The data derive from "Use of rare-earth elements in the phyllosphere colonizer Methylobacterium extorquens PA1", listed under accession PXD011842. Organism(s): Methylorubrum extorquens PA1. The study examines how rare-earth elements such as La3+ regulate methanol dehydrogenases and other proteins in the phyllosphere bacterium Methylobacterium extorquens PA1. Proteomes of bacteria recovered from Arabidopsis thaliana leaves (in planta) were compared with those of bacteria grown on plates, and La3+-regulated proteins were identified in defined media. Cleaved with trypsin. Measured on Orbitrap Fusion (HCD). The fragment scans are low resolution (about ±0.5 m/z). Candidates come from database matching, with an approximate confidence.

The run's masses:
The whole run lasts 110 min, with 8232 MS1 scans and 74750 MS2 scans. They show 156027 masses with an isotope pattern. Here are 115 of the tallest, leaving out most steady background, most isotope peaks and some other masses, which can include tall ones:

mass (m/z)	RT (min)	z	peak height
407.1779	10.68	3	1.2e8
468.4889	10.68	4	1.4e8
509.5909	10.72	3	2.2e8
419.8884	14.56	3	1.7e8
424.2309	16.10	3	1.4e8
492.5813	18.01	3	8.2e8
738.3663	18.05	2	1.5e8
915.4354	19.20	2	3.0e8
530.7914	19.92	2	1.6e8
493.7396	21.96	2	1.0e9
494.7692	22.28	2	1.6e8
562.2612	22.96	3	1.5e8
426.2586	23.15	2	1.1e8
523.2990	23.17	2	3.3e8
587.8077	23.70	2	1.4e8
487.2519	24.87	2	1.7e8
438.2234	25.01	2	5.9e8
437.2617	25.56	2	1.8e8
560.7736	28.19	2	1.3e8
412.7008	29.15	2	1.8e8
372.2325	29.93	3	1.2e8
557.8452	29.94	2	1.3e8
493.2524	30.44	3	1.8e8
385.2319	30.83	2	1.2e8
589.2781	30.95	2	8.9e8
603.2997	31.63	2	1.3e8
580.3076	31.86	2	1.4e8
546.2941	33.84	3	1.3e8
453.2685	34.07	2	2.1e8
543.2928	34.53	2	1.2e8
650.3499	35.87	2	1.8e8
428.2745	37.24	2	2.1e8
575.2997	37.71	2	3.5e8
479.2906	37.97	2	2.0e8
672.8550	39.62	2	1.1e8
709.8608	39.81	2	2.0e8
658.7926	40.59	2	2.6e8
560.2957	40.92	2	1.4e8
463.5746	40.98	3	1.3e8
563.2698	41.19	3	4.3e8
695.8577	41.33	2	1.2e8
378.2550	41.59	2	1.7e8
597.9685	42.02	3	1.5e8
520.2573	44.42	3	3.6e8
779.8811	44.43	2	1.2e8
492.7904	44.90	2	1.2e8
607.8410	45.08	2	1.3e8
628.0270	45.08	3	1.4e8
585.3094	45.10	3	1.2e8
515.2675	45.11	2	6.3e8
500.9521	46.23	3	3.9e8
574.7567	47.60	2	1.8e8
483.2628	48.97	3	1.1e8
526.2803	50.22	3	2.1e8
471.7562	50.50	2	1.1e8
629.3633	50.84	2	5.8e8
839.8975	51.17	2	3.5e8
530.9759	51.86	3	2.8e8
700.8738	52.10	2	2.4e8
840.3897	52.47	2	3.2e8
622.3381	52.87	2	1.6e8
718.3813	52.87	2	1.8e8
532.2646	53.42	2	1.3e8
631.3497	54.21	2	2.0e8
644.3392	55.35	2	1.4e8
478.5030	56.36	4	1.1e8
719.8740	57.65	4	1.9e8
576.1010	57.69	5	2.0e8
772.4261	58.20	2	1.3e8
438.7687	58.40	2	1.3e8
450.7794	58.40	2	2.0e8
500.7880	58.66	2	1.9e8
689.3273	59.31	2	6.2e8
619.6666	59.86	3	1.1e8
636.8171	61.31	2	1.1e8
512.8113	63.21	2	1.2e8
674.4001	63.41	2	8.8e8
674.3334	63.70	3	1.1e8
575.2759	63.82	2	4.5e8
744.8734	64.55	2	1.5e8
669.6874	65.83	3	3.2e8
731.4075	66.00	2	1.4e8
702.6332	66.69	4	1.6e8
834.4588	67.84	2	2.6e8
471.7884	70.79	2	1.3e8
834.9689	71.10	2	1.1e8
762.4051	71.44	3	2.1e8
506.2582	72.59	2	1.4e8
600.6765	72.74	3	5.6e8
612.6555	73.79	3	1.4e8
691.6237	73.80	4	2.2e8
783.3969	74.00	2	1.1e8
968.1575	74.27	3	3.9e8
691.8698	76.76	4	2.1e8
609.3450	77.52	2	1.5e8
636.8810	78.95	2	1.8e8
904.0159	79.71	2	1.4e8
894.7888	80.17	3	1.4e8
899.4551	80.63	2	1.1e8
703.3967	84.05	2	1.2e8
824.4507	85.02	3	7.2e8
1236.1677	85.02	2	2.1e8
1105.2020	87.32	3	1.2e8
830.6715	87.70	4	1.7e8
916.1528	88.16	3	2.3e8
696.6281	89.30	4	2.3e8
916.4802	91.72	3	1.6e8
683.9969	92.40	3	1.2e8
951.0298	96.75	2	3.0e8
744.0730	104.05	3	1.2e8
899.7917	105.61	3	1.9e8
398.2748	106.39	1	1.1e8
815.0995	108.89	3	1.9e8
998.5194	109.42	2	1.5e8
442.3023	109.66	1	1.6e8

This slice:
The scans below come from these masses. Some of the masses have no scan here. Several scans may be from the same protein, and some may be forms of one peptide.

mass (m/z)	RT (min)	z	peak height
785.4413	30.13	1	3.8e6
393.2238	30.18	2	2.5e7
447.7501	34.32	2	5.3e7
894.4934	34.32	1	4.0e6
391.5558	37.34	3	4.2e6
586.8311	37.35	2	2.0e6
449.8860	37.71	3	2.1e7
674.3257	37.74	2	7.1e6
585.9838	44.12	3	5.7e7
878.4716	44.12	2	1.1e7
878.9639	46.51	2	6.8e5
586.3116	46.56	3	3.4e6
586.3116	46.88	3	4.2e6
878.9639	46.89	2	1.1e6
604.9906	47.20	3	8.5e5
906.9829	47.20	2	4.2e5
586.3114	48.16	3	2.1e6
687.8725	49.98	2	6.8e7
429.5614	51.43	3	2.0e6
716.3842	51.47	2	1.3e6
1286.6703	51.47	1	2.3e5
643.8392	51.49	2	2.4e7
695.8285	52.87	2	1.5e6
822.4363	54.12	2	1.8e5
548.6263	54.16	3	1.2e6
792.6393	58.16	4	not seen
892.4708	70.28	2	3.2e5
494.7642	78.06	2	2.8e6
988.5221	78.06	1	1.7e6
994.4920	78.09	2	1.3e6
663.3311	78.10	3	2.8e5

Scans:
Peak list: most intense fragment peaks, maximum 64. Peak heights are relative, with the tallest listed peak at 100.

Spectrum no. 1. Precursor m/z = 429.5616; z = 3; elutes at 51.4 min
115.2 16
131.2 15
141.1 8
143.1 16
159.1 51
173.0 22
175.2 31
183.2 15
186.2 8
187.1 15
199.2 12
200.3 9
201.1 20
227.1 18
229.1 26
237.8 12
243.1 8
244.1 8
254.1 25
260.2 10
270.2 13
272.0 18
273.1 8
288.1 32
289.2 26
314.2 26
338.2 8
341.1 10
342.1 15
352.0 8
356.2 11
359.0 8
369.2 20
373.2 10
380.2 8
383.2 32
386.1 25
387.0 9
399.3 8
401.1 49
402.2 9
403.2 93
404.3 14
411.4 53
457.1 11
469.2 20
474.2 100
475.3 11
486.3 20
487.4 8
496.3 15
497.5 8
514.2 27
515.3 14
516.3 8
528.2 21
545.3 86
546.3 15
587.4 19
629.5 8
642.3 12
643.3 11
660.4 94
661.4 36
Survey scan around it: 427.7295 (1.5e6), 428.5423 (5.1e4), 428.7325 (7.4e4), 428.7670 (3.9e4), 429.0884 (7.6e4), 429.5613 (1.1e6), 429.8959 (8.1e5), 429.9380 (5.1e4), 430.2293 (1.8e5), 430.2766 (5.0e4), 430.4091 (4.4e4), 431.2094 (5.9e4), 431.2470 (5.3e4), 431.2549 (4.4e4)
Matched peaks:
y1	175.2
b2-H2O	183.2
b2	201.1
y2	289.2
b6++	314.2
a4	373.2
b4-H2O	383.2
b4	401.1
b4 iso1	402.2
y3	403.2
y3 iso1	404.3
y4	474.2
y4 iso1	475.3
a5	486.3
b5-H2O	496.3
b5	514.2
y5	545.3
y5 iso1	546.3
y11++	587.4
y6	660.4
y6 iso1	661.4
Likeliest peptide: LSAELLDAANNR - 99%
From: Small ribosomal subunit protein uS7 (rpsG, A9W4P7, Methylorubrum extorquens)

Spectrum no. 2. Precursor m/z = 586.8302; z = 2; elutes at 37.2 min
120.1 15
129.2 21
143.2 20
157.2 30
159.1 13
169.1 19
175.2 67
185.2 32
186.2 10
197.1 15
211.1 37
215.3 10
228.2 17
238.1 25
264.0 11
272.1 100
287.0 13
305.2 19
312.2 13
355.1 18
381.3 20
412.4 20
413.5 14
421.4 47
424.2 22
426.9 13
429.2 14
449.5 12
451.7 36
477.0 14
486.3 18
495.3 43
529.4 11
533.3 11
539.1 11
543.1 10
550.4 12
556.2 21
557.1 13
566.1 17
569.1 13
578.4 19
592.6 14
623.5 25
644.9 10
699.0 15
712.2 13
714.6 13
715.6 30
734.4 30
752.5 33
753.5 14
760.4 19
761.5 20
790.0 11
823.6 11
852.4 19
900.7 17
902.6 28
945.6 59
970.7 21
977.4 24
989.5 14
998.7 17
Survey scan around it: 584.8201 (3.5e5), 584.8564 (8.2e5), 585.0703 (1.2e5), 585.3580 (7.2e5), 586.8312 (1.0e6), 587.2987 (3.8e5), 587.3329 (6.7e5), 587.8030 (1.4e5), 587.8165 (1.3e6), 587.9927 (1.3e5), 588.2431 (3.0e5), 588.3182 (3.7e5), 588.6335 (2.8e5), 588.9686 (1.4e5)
Matched peaks:
imm(F)	120.1
y1-H2O	157.2
y1	175.2
b2	228.2
y3	421.4
y4	550.4
b6	623.5
b7-H2O	734.4
b7	752.5
b7 iso1	753.5
y6	760.4
a8	823.6
y8	945.6
b9	998.7
Likeliest peptide: ARANPIEVFR - 99%
From: Small ribosomal subunit protein uS7 (rpsG, A9W4P7, Methylorubrum extorquens)

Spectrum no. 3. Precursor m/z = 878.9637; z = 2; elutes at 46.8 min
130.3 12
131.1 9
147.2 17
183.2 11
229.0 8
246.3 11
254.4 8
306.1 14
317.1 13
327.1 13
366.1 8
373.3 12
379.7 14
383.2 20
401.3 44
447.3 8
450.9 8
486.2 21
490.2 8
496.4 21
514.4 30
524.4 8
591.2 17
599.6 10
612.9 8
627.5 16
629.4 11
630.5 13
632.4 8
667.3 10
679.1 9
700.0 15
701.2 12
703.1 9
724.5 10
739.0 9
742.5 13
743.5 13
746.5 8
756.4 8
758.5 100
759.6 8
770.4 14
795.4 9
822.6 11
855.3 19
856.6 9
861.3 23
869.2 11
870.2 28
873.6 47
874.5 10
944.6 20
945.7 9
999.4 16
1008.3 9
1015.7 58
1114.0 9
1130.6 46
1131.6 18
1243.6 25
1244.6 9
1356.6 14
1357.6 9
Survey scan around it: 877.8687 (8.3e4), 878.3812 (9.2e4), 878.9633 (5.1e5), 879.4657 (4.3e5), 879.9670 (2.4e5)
Relative to scan 1, the neutral mass is about 470.25 Da heavier. Recurring here: scan 1's b4 and b5. Shifted by that mass, divided by the ion's charge: that scan's y3 to 873.6 (y8 here), y4 to 944.6 (y9 here), y5 to 1015.7 (y10 here), y6 to 1130.6 (y11 here), y11++ to 822.6 (y16++ here).
Matched peaks:
y1	147.2
b2-H2O	183.2
y2	246.3
b3-H2O	254.4
y3	317.1
a4	373.3
b4-H2O	383.2
b4	401.3
a5	486.2
b5-H2O	496.4
b5	514.4
a6	599.6
b6	627.5
y13++	679.1
b7-H2O	724.5
b7	742.5
y14++	743.5
b15++	756.4
y7	758.5
y7 iso1	759.6
b8-H2O	795.4
y16++	822.6
y8-NH3 or a9	856.6
p-H2O++	870.2
y8	873.6
y8 iso1	874.5
y9	944.6
y9 iso1	945.7
b10	999.4
y10	1015.7
y11	1130.6
y11 iso1	1131.6
y12	1243.6
y12 iso1	1244.6
y13	1356.6
y13 iso1	1357.6
Likeliest peptide: LSAELLDAAN[+0.9840]NRGNAVK - 95%
From: Small ribosomal subunit protein uS7 (rpsG, A9W4P7, Methylorubrum extorquens)

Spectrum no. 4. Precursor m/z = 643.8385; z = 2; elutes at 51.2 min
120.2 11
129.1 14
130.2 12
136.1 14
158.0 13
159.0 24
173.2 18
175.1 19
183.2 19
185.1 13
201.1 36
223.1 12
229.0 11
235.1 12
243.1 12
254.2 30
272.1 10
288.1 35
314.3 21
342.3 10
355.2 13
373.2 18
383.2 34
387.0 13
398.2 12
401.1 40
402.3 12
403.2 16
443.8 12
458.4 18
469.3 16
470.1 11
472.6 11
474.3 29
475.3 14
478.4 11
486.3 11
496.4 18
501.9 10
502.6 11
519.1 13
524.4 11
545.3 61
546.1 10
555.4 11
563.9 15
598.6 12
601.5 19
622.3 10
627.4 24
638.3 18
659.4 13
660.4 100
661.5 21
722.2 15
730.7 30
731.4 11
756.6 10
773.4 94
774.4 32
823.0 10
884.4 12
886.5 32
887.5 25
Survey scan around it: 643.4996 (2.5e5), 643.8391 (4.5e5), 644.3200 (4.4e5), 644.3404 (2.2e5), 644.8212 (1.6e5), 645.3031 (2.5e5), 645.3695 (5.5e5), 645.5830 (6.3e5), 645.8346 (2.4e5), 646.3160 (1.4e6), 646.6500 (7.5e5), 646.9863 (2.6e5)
The same neutral mass as scan 1, at another charge and at about the same time. Recurring here: scan 1's b2, b4, y1, y3, y4, y5 and y6.
Matched peaks:
a2	173.2
y1	175.1
b2-H2O	183.2
b2	201.1
b3-H2O	254.2
b3 or y2-NH3	272.1
a4	373.2
b4-H2O	383.2
b4	401.1
b4 iso1	402.3
y3	403.2
y8++	443.8
y4	474.3
a5	486.3
b5-H2O	496.4
y5	545.3
b6	627.4
y6	660.4
y6 iso1	661.5
y7	773.4
y7 iso1	774.4
y8	886.5
Likeliest peptide: LSAELLDAANNR - 99%
From: Small ribosomal subunit protein uS7 (rpsG, A9W4P7, Methylorubrum extorquens)

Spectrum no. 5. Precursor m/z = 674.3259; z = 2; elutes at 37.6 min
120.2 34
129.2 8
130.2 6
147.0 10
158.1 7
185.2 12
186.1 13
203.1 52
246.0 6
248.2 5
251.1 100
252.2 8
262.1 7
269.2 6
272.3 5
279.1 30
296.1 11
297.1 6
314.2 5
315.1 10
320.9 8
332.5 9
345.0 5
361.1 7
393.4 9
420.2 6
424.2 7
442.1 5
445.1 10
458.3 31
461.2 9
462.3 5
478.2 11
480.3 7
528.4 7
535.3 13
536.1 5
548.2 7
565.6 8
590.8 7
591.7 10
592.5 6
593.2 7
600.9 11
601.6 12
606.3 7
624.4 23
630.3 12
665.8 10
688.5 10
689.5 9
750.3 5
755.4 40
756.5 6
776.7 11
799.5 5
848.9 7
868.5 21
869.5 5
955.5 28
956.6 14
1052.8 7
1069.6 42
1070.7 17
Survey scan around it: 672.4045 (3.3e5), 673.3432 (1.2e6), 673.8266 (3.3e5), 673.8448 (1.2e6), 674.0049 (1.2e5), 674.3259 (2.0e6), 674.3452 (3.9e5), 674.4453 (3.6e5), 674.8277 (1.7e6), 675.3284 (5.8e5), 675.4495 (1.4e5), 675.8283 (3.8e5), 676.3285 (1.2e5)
Matched peaks:
y1-H2O	129.2
a2	251.1
b2-NH3	262.1
b2	279.1
y3-H2O	314.2
b3	393.4
y4	461.2
y8++	478.2
b4	480.3
y9++	535.3
b5	593.2
y10++	600.9
y5-H2O	606.3
y5	624.4
y6	755.4
y6 iso1	756.5
y7	868.5
y8	955.5
y8 iso1	956.6
y9	1069.6
y9 iso1	1070.7
Likeliest peptide: FMNSIMYEGKK - 99%
From: Small ribosomal subunit protein uS7 (rpsG, A9W4P7, Methylorubrum extorquens)

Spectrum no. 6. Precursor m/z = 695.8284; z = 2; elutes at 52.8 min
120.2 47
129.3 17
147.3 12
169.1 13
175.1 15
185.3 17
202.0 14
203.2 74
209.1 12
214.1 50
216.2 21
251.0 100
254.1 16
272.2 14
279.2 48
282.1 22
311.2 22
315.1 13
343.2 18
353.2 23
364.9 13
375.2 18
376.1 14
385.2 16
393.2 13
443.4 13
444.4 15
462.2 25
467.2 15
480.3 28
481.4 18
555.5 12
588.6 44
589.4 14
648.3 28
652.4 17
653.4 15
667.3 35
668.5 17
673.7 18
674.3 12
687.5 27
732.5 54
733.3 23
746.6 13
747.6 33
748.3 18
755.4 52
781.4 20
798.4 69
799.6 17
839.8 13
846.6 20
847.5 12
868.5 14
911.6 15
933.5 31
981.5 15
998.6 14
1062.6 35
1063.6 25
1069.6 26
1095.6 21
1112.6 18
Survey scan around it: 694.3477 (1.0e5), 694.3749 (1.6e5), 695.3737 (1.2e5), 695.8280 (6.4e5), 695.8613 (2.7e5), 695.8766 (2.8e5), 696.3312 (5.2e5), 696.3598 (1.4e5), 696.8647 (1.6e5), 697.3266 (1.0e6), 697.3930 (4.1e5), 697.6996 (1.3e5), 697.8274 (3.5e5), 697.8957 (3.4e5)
Relative to scan 5, the neutral mass is about 43.00 Da heavier. Recurring here: scan 5's b2, b3 and b4. Moved by the same mass: scan 5's y5 to 667.3, y6 to 798.4, y7 to 911.6, y8 to 998.6, y9 to 1112.6.
Matched peaks:
y1	147.3
a2	251.0
b2	279.2
y3 or b3-H2O	375.2
b3	393.2
b4-H2O	462.2
b4	480.3
y5	667.3
y6-NH3	781.4
y6	798.4
y6 iso1	799.6
y7	911.6
y8-NH3	981.5
y8	998.6
y9-NH3	1095.6
y9	1112.6
Likeliest peptide: FMNSIMYEGK[+43.0058]K - 85%
From: Small ribosomal subunit protein uS7 (rpsG, A9W4P7, Methylorubrum extorquens)

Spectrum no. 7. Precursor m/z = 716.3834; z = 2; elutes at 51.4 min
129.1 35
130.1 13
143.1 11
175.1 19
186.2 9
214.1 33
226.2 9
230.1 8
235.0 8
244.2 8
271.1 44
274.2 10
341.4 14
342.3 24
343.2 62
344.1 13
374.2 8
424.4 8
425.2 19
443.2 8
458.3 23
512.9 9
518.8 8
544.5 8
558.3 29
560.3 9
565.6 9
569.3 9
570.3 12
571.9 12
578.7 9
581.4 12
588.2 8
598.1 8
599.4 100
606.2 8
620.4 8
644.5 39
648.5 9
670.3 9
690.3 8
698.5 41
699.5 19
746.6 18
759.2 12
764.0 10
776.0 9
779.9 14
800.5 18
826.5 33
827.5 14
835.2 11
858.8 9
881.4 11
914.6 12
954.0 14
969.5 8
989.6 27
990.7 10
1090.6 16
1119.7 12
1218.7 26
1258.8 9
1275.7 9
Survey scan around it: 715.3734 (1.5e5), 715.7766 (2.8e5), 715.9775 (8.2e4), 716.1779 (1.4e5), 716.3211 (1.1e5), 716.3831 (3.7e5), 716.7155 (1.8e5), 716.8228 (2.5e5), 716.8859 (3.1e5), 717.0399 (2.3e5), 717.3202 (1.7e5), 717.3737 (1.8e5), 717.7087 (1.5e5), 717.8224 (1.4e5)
Matched peaks:
a1	129.1
y1	175.1
a2	186.2
b2	214.1
b3	271.1
y2	274.2
b4	342.3
b5-H2O	425.2
b5	443.2
y5-H2O or y10++	581.4
b6-H2O	588.2
y5	599.4
b6	606.2
y6	698.5
y6 iso1	699.5
y7	826.5
y7 iso1	827.5
y8	989.6
y8 iso1	990.7
y9	1090.6
y11	1218.7
y12	1275.7
Likeliest peptide: [+57.0215]-VGGATYQVPVEVR - 85%
From: Small ribosomal subunit protein uS7 (rpsG, A9W4P7, Methylorubrum extorquens)

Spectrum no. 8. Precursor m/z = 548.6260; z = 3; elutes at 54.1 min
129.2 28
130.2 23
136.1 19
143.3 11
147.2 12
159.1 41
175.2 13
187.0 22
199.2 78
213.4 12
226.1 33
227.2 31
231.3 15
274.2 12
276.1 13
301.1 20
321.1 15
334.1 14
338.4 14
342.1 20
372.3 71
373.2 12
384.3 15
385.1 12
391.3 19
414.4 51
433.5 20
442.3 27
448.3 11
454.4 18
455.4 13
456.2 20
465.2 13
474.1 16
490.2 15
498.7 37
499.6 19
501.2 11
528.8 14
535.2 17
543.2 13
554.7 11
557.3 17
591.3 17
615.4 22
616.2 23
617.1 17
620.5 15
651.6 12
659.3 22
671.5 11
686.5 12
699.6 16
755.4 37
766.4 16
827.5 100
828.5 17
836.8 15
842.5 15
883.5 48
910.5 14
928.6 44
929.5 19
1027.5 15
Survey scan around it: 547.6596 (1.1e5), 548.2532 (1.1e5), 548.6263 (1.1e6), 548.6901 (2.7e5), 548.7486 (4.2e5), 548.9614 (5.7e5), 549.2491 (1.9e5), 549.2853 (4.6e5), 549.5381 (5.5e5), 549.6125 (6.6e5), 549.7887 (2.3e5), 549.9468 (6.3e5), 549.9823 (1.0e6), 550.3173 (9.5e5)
Matched peaks:
y1-H2O	129.2
y1	147.2
a2	199.2
b3	342.1
y3	372.3
y3 iso1	373.2
y8++	414.4
y6	615.4
y15++	766.4
y8	827.5
y8 iso1	828.5
y9	928.6
y9 iso1	929.5
y10	1027.5
Likeliest peptide: ILDAFGVTPDAGDPKK - 99%
From: Uncharacterized protein (TK0001_3307, A0A2N9ARH2, Methylorubrum extorquens)

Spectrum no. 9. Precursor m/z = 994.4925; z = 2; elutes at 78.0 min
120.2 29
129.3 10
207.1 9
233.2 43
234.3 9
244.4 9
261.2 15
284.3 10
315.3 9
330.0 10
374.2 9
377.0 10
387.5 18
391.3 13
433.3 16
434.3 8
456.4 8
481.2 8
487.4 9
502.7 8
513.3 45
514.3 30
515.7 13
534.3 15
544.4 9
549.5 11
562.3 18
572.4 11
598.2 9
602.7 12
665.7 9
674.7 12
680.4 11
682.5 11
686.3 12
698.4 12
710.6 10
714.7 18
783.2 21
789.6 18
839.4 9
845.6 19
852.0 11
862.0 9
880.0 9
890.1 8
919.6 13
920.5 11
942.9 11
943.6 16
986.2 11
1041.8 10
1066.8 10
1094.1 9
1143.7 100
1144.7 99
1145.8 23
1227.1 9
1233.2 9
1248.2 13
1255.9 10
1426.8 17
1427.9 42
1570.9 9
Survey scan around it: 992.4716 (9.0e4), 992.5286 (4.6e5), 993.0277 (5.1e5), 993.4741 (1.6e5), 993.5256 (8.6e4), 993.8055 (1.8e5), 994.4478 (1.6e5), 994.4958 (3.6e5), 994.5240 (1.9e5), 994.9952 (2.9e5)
Matched peaks:
a2	233.2
b2	261.2
b4	433.3
y4	513.3
a5	534.3
b5	562.3
y9++	572.4
y11++	665.7
y6	789.6
b8	845.6
y9	1143.7
y12	1426.8
Likeliest peptide: FLGDEPSVPQEFEPQLR - 99%
From: Uncharacterized protein (TK0001_3307, A0A2N9ARH2, Methylorubrum extorquens)

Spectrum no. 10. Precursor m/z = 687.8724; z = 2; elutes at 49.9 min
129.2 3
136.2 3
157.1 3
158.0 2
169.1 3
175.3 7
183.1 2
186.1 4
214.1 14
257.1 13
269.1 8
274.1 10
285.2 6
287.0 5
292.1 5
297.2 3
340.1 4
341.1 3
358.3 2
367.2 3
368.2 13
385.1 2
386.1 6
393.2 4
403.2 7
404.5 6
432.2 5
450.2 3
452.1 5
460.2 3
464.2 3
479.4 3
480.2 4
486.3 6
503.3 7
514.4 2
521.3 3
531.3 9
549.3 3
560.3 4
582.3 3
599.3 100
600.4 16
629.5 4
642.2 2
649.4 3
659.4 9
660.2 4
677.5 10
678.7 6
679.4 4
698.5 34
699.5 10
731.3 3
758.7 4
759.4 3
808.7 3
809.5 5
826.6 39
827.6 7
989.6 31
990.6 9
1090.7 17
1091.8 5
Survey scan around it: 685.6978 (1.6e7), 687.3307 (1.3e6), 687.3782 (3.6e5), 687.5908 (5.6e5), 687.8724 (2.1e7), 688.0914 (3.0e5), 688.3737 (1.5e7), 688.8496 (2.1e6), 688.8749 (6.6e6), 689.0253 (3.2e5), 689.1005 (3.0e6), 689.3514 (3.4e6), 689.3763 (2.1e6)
Relative to scan 7, the neutral mass is about 57.02 Da lighter. Recurring here: scan 7's y1, y2, y5, y6, y7, y8 and y9. Moved by the same mass: scan 7's b3 to 214.1, b4 to 285.2, b6 to 549.3.
Matched peaks:
a2	129.2
imm(Y)	136.2
y1	175.3
a3	186.1
b3	214.1
a4 or y2-NH3	257.1
y2	274.1
b4	285.2
a5	358.3
b5-H2O	368.2
y3	403.2
b6-H2O	531.3
b6	549.3
y5-NH3	582.3
y5	599.3
y5 iso1	600.4
a7	649.4
b7-H2O	659.4
b7	677.5
y6	698.5
y6 iso1	699.5
b8-NH3	759.4
y7-H2O	808.7
y7-NH3	809.5
y7	826.6
y7 iso1	827.6
y8	989.6
y8 iso1	990.6
y9	1090.7
y9 iso1	1091.8
Likeliest peptide: VGGATYQVPVEVR - 99%
From: Small ribosomal subunit protein uS7 (rpsG, A9W4P7, Methylorubrum extorquens)

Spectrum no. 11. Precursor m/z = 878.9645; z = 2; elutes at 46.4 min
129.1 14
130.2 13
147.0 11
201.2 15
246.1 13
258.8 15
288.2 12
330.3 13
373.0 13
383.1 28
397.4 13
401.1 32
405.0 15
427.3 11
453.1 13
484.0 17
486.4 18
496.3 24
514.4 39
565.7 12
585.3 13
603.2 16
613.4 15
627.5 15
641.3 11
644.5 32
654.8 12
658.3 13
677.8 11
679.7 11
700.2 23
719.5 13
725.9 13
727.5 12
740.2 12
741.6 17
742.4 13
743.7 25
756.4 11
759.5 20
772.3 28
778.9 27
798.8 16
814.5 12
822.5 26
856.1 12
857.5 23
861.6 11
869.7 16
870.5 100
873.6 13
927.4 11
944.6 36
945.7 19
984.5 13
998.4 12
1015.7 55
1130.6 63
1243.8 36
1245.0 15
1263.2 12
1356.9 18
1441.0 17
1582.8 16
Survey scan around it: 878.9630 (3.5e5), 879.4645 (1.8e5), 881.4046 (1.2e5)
The same precursor as scan 3 and at about the same time. A modification may sit on another residue here, which would move the fragments between the two sites. The peaks in common include that scan's y8, y9, y10, y11, y12, y13, y14++ and y16++.
Matched peaks:
y1-H2O	129.1
b2	201.2
y2	246.1
b4	401.1
a5	486.4
b5-H2O	496.3
b5	514.4
b6	627.5
y6	644.5
y14++	743.7
y7	759.5
y16++	822.5
y8	873.6
y9	944.6
y9 iso1	945.7
y10	1015.7
y11	1130.6
y12	1243.8
y13	1356.9
Likeliest peptide: LSAELLDAANN[+0.9840]RGNAVK - 80% / LSAELLDAAN[+0.9840]NRGNAVK - 15%
Localization is not certain.
From: Small ribosomal subunit protein uS7 (rpsG, A9W4P7, Methylorubrum extorquens)

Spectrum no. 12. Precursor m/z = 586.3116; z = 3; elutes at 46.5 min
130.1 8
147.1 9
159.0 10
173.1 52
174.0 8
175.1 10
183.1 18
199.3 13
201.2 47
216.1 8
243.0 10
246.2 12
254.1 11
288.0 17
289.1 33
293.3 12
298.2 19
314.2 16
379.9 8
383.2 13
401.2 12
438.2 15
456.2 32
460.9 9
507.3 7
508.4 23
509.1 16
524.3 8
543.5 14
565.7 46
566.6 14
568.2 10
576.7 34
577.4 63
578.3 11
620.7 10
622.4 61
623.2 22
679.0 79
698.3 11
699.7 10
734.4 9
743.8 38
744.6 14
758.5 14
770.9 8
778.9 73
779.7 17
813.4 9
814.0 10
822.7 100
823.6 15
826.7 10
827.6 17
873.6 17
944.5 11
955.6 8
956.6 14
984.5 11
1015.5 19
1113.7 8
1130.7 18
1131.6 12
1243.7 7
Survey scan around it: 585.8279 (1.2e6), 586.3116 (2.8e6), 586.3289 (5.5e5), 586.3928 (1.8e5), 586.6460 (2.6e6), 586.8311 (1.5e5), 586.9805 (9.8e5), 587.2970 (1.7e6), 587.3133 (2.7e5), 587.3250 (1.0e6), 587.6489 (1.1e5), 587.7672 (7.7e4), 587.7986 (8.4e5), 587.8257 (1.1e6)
The same neutral mass as scan 3, at another charge and at about the same time. Shared peaks include that scan's y8, y9, y10, y11, y12, y13++, y14++ and y16++.
Matched peaks:
y1-NH3	130.1
y1	147.1
a2	173.1
b2-H2O	183.1
b2	201.2
y4++	216.1
y2	246.2
b3-H2O	254.1
y7++	379.9
b4	401.2
y10++	508.4
y11++	565.7
y12++	622.4
y13++	679.0
y14++	743.8
y7	758.5
y15++	778.9
b8	813.4
y16++	822.7
y8	873.6
y9	944.5
y10	1015.5
b11	1113.7
y11	1130.7
y11 iso1	1131.6
y12	1243.7
Likeliest peptide: LSAELLDAAN[+0.9840]NRGNAVK - 85% / LSAELLDAANNRGN[+0.9840]AVK - 10%
Localization is not certain.
From: Small ribosomal subunit protein uS7 (rpsG, A9W4P7, Methylorubrum extorquens)

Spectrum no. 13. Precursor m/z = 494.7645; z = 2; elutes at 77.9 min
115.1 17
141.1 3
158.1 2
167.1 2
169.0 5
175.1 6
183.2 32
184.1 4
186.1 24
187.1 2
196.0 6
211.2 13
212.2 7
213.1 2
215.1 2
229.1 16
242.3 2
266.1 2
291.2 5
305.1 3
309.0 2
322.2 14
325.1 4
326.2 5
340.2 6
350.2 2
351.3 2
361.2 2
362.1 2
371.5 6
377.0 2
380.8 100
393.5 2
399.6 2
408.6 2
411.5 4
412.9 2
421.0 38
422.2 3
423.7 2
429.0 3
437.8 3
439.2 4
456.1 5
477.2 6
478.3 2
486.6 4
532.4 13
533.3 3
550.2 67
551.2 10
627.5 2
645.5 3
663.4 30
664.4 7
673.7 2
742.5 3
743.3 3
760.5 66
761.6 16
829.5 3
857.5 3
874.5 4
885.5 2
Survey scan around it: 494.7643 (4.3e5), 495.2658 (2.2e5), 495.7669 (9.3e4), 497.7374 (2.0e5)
Relative to scan 2, the neutral mass is about 184.13 Da lighter. Shared peaks include scan 2's y1, y3, y4 and y6. Moved by the same mass: that scan's b6 to 439.2 (b4 here).
Matched peaks:
b1	115.1
y1-NH3	158.1
y1	175.1
b2-H2O	211.2
b2	229.1
y2-NH3	305.1
b3-NH3	309.0
y2	322.2
b3	326.2
y6++	380.8
y3	421.0
b4	439.2
y4-H2O	532.4
y4	550.2
y4 iso1	551.2
y5	663.4
y5 iso1	664.4
y6-H2O	742.5
y6	760.5
y6 iso1	761.6
y7-NH3	857.5
y7	874.5
Likeliest peptide: [+43.0058]-ANPIEVFR - 85%
From: Small ribosomal subunit protein uS7 (rpsG, A9W4P7, Methylorubrum extorquens)

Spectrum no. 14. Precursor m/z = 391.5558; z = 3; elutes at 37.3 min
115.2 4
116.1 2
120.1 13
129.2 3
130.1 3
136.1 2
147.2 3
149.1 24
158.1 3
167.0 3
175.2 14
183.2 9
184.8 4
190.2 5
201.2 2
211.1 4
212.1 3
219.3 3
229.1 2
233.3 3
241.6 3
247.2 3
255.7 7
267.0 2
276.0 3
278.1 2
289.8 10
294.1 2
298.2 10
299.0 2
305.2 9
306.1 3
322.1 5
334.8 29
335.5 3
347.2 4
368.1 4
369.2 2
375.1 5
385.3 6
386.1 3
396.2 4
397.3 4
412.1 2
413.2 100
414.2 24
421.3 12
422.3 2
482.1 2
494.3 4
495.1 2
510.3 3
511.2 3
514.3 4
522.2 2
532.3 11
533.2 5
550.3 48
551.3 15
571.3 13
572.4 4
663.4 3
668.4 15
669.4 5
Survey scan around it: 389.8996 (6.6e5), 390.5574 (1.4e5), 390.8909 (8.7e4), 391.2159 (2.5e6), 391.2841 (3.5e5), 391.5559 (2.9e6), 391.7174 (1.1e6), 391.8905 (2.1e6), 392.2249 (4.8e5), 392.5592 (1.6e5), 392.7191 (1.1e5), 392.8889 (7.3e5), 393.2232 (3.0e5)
Same neutral mass as scan 2, at another charge and at about the same time. Recurring here: that scan's y1, y3 and y4.
Matched peaks:
imm(F)	120.1
y1-NH3	158.1
y1	175.2
b5++	255.7
y2-NH3	305.2
y2	322.1
b4-NH3	396.2
b4	413.2
b4 iso1	414.2
y3	421.3
y3 iso1	422.3
b5	510.3
y4-H2O	532.3
y4	550.3
y5	663.4
Likeliest peptide: ARANPIEVFR - 99%
From: Small ribosomal subunit protein uS7 (rpsG, A9W4P7, Methylorubrum extorquens)

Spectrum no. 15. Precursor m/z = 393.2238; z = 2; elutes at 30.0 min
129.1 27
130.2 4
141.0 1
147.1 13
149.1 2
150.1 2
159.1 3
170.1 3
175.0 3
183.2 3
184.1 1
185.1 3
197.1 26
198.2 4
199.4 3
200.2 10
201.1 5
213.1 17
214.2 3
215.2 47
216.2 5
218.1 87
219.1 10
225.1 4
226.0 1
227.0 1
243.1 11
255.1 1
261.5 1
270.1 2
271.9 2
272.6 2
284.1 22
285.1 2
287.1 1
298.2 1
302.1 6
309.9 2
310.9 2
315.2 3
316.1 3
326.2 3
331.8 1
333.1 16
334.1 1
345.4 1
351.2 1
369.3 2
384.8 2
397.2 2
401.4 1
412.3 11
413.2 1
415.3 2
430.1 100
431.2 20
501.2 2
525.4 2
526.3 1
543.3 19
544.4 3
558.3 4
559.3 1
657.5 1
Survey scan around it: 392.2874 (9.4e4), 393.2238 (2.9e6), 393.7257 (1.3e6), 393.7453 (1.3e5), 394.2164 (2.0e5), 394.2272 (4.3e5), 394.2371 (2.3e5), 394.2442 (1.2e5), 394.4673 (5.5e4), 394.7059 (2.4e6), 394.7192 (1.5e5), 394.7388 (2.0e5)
Matched peaks:
y1-H2O	129.1
y1	147.1
y2-H2O	200.2
a2	215.2
y2	218.1
b2-H2O	225.1
b2	243.1
y3-H2O	315.2
y3-NH3	316.1
y3	333.1
y4-H2O	412.3
y4-H2O iso1	413.2
y4	430.1
y4 iso1	431.2
y5	543.3
y5 iso1	544.4
Likeliest peptide: EIIPDAK - 99%
From: Small ribosomal subunit protein uS7 (rpsG, A9W4P7, Methylorubrum extorquens)

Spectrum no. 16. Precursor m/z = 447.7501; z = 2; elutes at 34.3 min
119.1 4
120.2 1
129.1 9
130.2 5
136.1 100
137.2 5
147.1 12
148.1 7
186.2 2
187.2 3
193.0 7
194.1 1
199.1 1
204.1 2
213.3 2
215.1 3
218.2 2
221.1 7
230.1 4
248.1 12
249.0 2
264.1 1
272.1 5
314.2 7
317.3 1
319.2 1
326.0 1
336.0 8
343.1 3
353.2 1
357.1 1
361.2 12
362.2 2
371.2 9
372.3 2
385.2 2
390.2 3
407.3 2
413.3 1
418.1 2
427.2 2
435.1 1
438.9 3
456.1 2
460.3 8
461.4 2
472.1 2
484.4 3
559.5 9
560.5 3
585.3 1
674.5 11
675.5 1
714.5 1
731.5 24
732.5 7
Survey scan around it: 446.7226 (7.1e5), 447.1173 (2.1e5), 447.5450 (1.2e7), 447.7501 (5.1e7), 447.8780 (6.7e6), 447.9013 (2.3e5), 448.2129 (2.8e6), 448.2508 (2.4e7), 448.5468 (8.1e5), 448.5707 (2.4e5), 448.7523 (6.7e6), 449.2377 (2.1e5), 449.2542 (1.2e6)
Matched peaks:
y1-H2O	129.1
y1	147.1
a2	193.0
b2	221.1
y2-H2O	230.1
y2	248.1
b3	336.0
y3	361.2
y3 iso1	362.2
a4	407.3
y4	460.3
y4 iso1	461.4
y5	559.5
y5 iso1	560.5
y6	674.5
y6 iso1	675.5
y7	731.5
y7 iso1	732.5
Likeliest peptide: YGDVVLTK - 99%
From: Small ribosomal subunit protein uS7 (rpsG, A9W4P7, Methylorubrum extorquens)

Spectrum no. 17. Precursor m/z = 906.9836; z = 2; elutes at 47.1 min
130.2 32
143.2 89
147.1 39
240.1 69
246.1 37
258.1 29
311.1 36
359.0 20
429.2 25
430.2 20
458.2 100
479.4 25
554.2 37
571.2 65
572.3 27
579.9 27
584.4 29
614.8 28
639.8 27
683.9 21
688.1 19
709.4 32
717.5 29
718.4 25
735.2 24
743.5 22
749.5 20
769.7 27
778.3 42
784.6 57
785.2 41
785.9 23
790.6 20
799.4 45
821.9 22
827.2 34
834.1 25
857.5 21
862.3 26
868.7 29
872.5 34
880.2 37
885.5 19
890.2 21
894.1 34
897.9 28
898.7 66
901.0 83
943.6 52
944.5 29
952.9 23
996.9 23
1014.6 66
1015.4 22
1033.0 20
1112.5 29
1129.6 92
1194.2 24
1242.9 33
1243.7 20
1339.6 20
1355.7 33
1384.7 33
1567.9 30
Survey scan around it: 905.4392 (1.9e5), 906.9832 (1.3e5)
Relative to scan 3, the neutral mass is about 56.04 Da heavier. Shared peaks include scan 3's y1 and y2. Shifted by that mass, divided by the ion's charge: scan 3's b15++ to 784.6.
Matched peaks:
a1	143.2
y1	147.1
b2-H2O	240.1
y2	246.1
b2	258.1
b3-H2O	311.1
b4	458.2
b5	571.2
b5 iso1	572.3
y15++	778.3
b15++	784.6
b7	799.4
y16++	821.9
b16++	834.1
y8	872.5
p-H2O++	897.9
y9	943.6
y9 iso1	944.5
y10	1014.6
y11-NH3	1112.5
y11	1129.6
y12	1242.9
y12 iso1	1243.7
y13	1355.7
b15	1567.9
Likeliest peptide: [+57.0215]-LSAELLDAANNRGNAVK - 85%
From: Small ribosomal subunit protein uS7 (rpsG, A9W4P7, Methylorubrum extorquens)

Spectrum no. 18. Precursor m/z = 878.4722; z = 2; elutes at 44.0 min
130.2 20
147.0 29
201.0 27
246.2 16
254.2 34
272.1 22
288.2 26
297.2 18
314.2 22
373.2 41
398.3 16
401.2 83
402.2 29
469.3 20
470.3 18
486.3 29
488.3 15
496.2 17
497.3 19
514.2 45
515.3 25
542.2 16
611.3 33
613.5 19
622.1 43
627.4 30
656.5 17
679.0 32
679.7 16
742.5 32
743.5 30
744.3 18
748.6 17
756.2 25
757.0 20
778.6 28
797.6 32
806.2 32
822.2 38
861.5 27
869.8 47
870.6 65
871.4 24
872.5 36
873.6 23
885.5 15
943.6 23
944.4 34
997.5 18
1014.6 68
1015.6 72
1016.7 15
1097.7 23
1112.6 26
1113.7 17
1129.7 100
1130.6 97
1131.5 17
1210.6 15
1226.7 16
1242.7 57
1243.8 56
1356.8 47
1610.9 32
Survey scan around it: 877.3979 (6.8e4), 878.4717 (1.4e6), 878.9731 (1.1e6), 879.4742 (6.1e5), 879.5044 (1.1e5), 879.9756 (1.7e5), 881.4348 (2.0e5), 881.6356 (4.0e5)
Relative to scan 17, this peptide measures about 57.02 Da lighter. The peaks in common include that scan's y2, y8, y9, y10, y11, y12, y15++ and y16++. Moved by the same mass, divided by the ion's charge: that scan's b2 to 201.0, b4 to 401.2, b5 to 514.2, b7 to 742.5, b15++ to 756.2.
Matched peaks:
y1-NH3	130.2
y1	147.0
b2	201.0
y2	246.2
b3-H2O	254.2
b3	272.1
b4	401.2
b4 iso1	402.2
a5	486.3
y5	488.3
b5-H2O	496.2
b5-NH3	497.3
b5	514.2
y12++	622.1
b6	627.4
b7	742.5
b15++	756.2
y15++	778.6
y16++	822.2
p-H2O++	869.8
y8	872.5
y8 iso1	873.6
y9	943.6
y10-NH3	997.5
y10	1014.6
b11	1112.6
b11 iso1	1113.7
y11	1129.7
y12	1242.7
y12 iso1	1243.8
Likeliest peptide: LSAELLDAANNRGNAVK - 99%
From: Small ribosomal subunit protein uS7 (rpsG, A9W4P7, Methylorubrum extorquens)

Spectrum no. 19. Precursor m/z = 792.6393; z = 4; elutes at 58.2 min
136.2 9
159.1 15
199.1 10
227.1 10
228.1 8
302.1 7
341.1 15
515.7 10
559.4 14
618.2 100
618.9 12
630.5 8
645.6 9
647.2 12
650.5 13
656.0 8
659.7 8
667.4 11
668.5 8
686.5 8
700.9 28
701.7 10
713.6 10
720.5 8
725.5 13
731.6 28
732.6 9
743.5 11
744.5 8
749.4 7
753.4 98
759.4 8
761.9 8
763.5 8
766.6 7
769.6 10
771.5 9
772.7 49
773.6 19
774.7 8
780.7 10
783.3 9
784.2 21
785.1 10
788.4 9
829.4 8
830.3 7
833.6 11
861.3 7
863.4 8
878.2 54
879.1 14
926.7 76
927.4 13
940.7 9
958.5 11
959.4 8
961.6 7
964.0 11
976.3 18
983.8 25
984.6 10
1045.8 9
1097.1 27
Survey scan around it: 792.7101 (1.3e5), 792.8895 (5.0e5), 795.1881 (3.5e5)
Matched peaks:
b2	159.1
y16+++	618.2
y17+++	656.0
y11++	659.7
b8	749.4
y13++	772.7
p-H2O++++	788.4
y14++	829.4
y7	861.3
b9	863.4
y15++	878.2
y16++	926.7
y8-H2O or b10-H2O	958.5
b10 or y8	976.3
y17++	983.8
Likeliest peptide: TGSDTSAENLPENPPLPESVRDHLGHELR - 90%
From: Uncharacterized protein (TK0001_3307, A0A2N9ARH2, Methylorubrum extorquens)

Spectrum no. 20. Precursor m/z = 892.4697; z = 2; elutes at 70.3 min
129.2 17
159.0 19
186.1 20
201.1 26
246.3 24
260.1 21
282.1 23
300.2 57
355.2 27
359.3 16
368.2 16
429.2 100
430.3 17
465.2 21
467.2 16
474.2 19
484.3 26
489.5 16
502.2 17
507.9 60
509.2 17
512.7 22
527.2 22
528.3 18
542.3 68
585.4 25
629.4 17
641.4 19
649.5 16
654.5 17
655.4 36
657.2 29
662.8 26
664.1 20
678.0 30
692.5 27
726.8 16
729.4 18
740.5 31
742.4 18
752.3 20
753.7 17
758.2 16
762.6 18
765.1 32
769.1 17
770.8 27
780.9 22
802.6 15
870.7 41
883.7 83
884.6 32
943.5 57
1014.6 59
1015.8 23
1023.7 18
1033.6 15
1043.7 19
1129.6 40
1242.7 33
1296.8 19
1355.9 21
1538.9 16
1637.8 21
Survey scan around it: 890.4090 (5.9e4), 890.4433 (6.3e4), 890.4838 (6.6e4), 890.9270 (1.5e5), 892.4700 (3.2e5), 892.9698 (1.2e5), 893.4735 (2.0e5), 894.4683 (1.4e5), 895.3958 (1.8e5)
Relative to scan 18, this peptide measures about 27.99 Da heavier. The peaks in common include that scan's y2, y9, y10, y11 and y12. Moved by the same mass: that scan's b3 to 300.2, b4 to 429.2, b5 to 542.3, b6 to 655.4.
Matched peaks:
y1-H2O	129.2
a2	201.1
y2	246.3
b3	300.2
b4	429.2
b4 iso1	430.3
y10++	507.9
b5	542.3
b6	655.4
y7-H2O	740.5
a7	742.4
p-H2O++	883.7
y9	943.5
y10	1014.6
y11	1129.6
y12	1242.7
b12	1296.8
y13	1355.9
b15 or y15-NH3	1538.9
b16	1637.8
Likeliest peptide: [+27.9949]-LSAELLDAANNRGNAVK - 70%
From: Small ribosomal subunit protein uS7 (rpsG, A9W4P7, Methylorubrum extorquens), if the peptide is right

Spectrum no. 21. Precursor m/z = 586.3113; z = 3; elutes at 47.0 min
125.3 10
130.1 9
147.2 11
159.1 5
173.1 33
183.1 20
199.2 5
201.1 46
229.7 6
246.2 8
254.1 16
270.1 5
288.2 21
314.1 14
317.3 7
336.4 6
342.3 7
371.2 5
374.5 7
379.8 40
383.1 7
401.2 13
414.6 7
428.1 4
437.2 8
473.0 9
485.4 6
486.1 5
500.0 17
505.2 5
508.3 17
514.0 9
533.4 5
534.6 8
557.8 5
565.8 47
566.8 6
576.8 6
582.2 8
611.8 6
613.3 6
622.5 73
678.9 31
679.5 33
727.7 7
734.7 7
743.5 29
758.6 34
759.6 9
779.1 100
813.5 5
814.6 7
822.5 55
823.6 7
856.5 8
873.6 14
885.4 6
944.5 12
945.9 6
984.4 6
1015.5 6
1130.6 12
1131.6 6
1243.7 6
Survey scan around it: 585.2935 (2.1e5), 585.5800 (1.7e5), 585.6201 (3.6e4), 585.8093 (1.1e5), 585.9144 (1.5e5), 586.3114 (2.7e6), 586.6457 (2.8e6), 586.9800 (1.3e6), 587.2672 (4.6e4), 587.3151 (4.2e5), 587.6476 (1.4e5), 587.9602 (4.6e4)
The same neutral mass as scan 3, at another charge and at about the same time. The peaks in common include that scan's y8, y9, y10, y11, y12, y13++, y14++ and y16++.
Matched peaks:
y1-NH3	130.1
y1	147.2
y3++	159.1
a2	173.1
b2-H2O	183.1
b2	201.1
y2	246.2
y3	317.3
y7++	379.8
b4	401.2
y8++	437.2
y9++	473.0
y10-NH3++ or b10++	500.0
y10++	508.3
y11++	565.8
y12++	622.5
y13++	678.9
y14++	743.5
y7	758.6
y7 iso1	759.6
y15++	779.1
b8	813.5
y16++	822.5
y8	873.6
y9	944.5
y10	1015.5
y11	1130.6
y11 iso1	1131.6
y12	1243.7
Likeliest peptide: LSAELLDAAN[+0.9840]NRGNAVK - 80% / LSAELLDAANNRGN[+0.9840]AVK - 10%
Localization is not certain.
From: Small ribosomal subunit protein uS7 (rpsG, A9W4P7, Methylorubrum extorquens)

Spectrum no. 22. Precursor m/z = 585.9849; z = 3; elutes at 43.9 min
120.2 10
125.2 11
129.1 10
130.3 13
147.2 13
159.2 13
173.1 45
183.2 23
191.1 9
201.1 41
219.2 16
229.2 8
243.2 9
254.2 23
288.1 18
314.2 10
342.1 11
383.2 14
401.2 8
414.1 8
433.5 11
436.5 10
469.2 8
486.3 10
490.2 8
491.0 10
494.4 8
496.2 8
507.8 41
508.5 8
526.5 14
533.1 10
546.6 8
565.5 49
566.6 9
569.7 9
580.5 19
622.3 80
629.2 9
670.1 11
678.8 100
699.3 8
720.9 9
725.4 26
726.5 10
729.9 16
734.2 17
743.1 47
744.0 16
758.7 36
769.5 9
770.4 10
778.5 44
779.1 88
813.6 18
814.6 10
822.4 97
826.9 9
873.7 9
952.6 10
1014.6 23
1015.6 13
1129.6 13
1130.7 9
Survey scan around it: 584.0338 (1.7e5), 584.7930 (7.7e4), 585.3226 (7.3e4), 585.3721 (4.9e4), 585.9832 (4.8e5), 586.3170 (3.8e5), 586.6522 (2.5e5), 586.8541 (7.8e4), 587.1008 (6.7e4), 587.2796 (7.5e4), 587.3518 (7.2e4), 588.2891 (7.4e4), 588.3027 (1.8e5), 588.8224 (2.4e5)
Same neutral mass as scan 18, at another charge and at about the same time. Recurring here: scan 18's b2, b4, y1, y10, y11, y12++, y15++ and y16++.
Matched peaks:
y1-H2O	129.1
y1	147.2
y3++	159.2
a2	173.1
b2-H2O	183.2
b2	201.1
y2-NH3	229.2
b3-H2O	254.2
b4-H2O	383.2
b4	401.2
b10-H2O++	491.0
y10++	507.8
y11++	565.5
y12++	622.3
y13++	678.8
y14++	743.1
y7	758.7
y15++	778.5
b8	813.6
b8 iso1	814.6
y16++	822.4
y10	1014.6
y10 iso1	1015.6
y11	1129.6
y11 iso1	1130.7
Likeliest peptide: LSAELLDAANNRGNAVK - 99%
From: Small ribosomal subunit protein uS7 (rpsG, A9W4P7, Methylorubrum extorquens)

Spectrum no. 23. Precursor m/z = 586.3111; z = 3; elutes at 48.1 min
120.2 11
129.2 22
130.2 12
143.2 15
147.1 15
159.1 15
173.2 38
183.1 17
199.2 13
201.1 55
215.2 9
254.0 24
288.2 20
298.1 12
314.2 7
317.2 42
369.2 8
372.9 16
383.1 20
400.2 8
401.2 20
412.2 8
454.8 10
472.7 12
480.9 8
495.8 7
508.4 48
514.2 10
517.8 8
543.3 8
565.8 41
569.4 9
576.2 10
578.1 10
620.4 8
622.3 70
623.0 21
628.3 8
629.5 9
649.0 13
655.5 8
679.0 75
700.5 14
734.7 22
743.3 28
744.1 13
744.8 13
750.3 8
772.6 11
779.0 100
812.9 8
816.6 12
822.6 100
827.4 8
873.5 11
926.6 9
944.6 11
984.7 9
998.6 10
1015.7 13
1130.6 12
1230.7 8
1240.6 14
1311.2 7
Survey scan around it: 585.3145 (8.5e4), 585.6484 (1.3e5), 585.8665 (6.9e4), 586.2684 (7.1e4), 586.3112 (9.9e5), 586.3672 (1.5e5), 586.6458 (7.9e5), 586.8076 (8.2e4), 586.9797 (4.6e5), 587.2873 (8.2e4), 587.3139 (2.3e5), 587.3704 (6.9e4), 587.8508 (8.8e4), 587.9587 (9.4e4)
Same neutral mass as scan 3, in a different charge state. A modification may sit on another residue here, which would move the fragments between the two sites. The peaks in common include scan 3's y1, y3, y8, y9, y11, y13++, y14++ and y16++.
Matched peaks:
y1	147.1
y3++	159.1
a2	173.2
b2-H2O	183.1
b2	201.1
b3-H2O	254.0
y3	317.2
b4-H2O	383.1
b4	401.2
y9++	472.7
y10++	508.4
b5	514.2
y11++	565.8
y12++	622.3
y6-NH3	628.3
y13++	679.0
y14++	743.3
y15++	779.0
y16++	822.6
y8	873.5
y9	944.6
b10	998.6
y11	1130.6
Likeliest peptide: LSAELLDAANNRGN[+0.9840]AVK - 85% / LSAELLDAANN[+0.9840]RGNAVK - 10%
Localization is not certain.
From: Small ribosomal subunit protein uS7 (rpsG, A9W4P7, Methylorubrum extorquens)

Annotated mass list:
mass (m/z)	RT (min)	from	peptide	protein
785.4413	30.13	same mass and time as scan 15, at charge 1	EIIPDAK	rpsG
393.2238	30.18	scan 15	EIIPDAK	rpsG
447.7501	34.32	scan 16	YGDVVLTK	rpsG
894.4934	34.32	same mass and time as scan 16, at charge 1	YGDVVLTK	rpsG
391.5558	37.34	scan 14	ARANPIEVFR	rpsG
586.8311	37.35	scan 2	ARANPIEVFR	rpsG
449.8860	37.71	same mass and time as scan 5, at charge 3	FMNSIMYEGKK	rpsG
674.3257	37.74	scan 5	FMNSIMYEGKK	rpsG
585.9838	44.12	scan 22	LSAELLDAANNRGNAVK	rpsG
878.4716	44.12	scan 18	LSAELLDAANNRGNAVK	rpsG
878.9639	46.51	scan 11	LSAELLDAANN[+0.9840]RGNAVK (site uncertain)	rpsG
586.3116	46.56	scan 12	LSAELLDAAN[+0.9840]NRGNAVK (site uncertain)	rpsG
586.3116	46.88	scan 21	LSAELLDAAN[+0.9840]NRGNAVK (site uncertain)	rpsG
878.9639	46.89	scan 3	LSAELLDAAN[+0.9840]NRGNAVK	rpsG
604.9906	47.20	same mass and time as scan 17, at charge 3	[+57.0215]-LSAELLDAANNRGNAVK	rpsG
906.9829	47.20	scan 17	[+57.0215]-LSAELLDAANNRGNAVK	rpsG
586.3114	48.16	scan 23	LSAELLDAANNRGN[+0.9840]AVK (site uncertain)	rpsG
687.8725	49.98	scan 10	VGGATYQVPVEVR	rpsG
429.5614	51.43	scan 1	LSAELLDAANNR	rpsG
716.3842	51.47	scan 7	[+57.0215]-VGGATYQVPVEVR	rpsG
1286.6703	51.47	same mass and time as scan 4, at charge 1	LSAELLDAANNR	rpsG
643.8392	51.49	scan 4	LSAELLDAANNR	rpsG
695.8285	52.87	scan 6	FMNSIMYEGK[+43.0058]K	rpsG
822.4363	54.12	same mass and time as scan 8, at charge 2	ILDAFGVTPDAGDPKK	Uncharacterized protein (A0A2N9ARH2)
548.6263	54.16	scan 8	ILDAFGVTPDAGDPKK	Uncharacterized protein (A0A2N9ARH2)
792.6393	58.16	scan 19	TGSDTSAENLPENPPLPESVRDHLGHELR	Uncharacterized protein (A0A2N9ARH2)
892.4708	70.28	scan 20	[+27.9949]-LSAELLDAANNRGNAVK (uncertain)	rpsG, if the peptide is right
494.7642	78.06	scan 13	[+43.0058]-ANPIEVFR	rpsG
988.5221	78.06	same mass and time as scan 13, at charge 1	[+43.0058]-ANPIEVFR	rpsG
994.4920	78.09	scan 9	FLGDEPSVPQEFEPQLR	Uncharacterized protein (A0A2N9ARH2)
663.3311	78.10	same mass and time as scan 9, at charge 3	FLGDEPSVPQEFEPQLR	Uncharacterized protein (A0A2N9ARH2)

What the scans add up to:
- Scans 1, 2, 3, 4, 5, 6, 7, 10, 11, 12, 13, 14, 15, 16, 17, 18, 21, 22 and 23: 8 peptides of Small ribosomal subunit protein uS7 (rpsG, A9W4P7, Methylorubrum extorquens). These scans cover residues 11-36, 54-63, 80-92 and 120-136 of its 156 residues. Scan 20 may belong here too.
- Scans 8, 9 and 19: 3 peptides of Uncharacterized protein (TK0001_3307, A0A2N9ARH2, Methylorubrum extorquens). These scans cover residues 2-30, 42-58 and 81-96 of its 96 residues.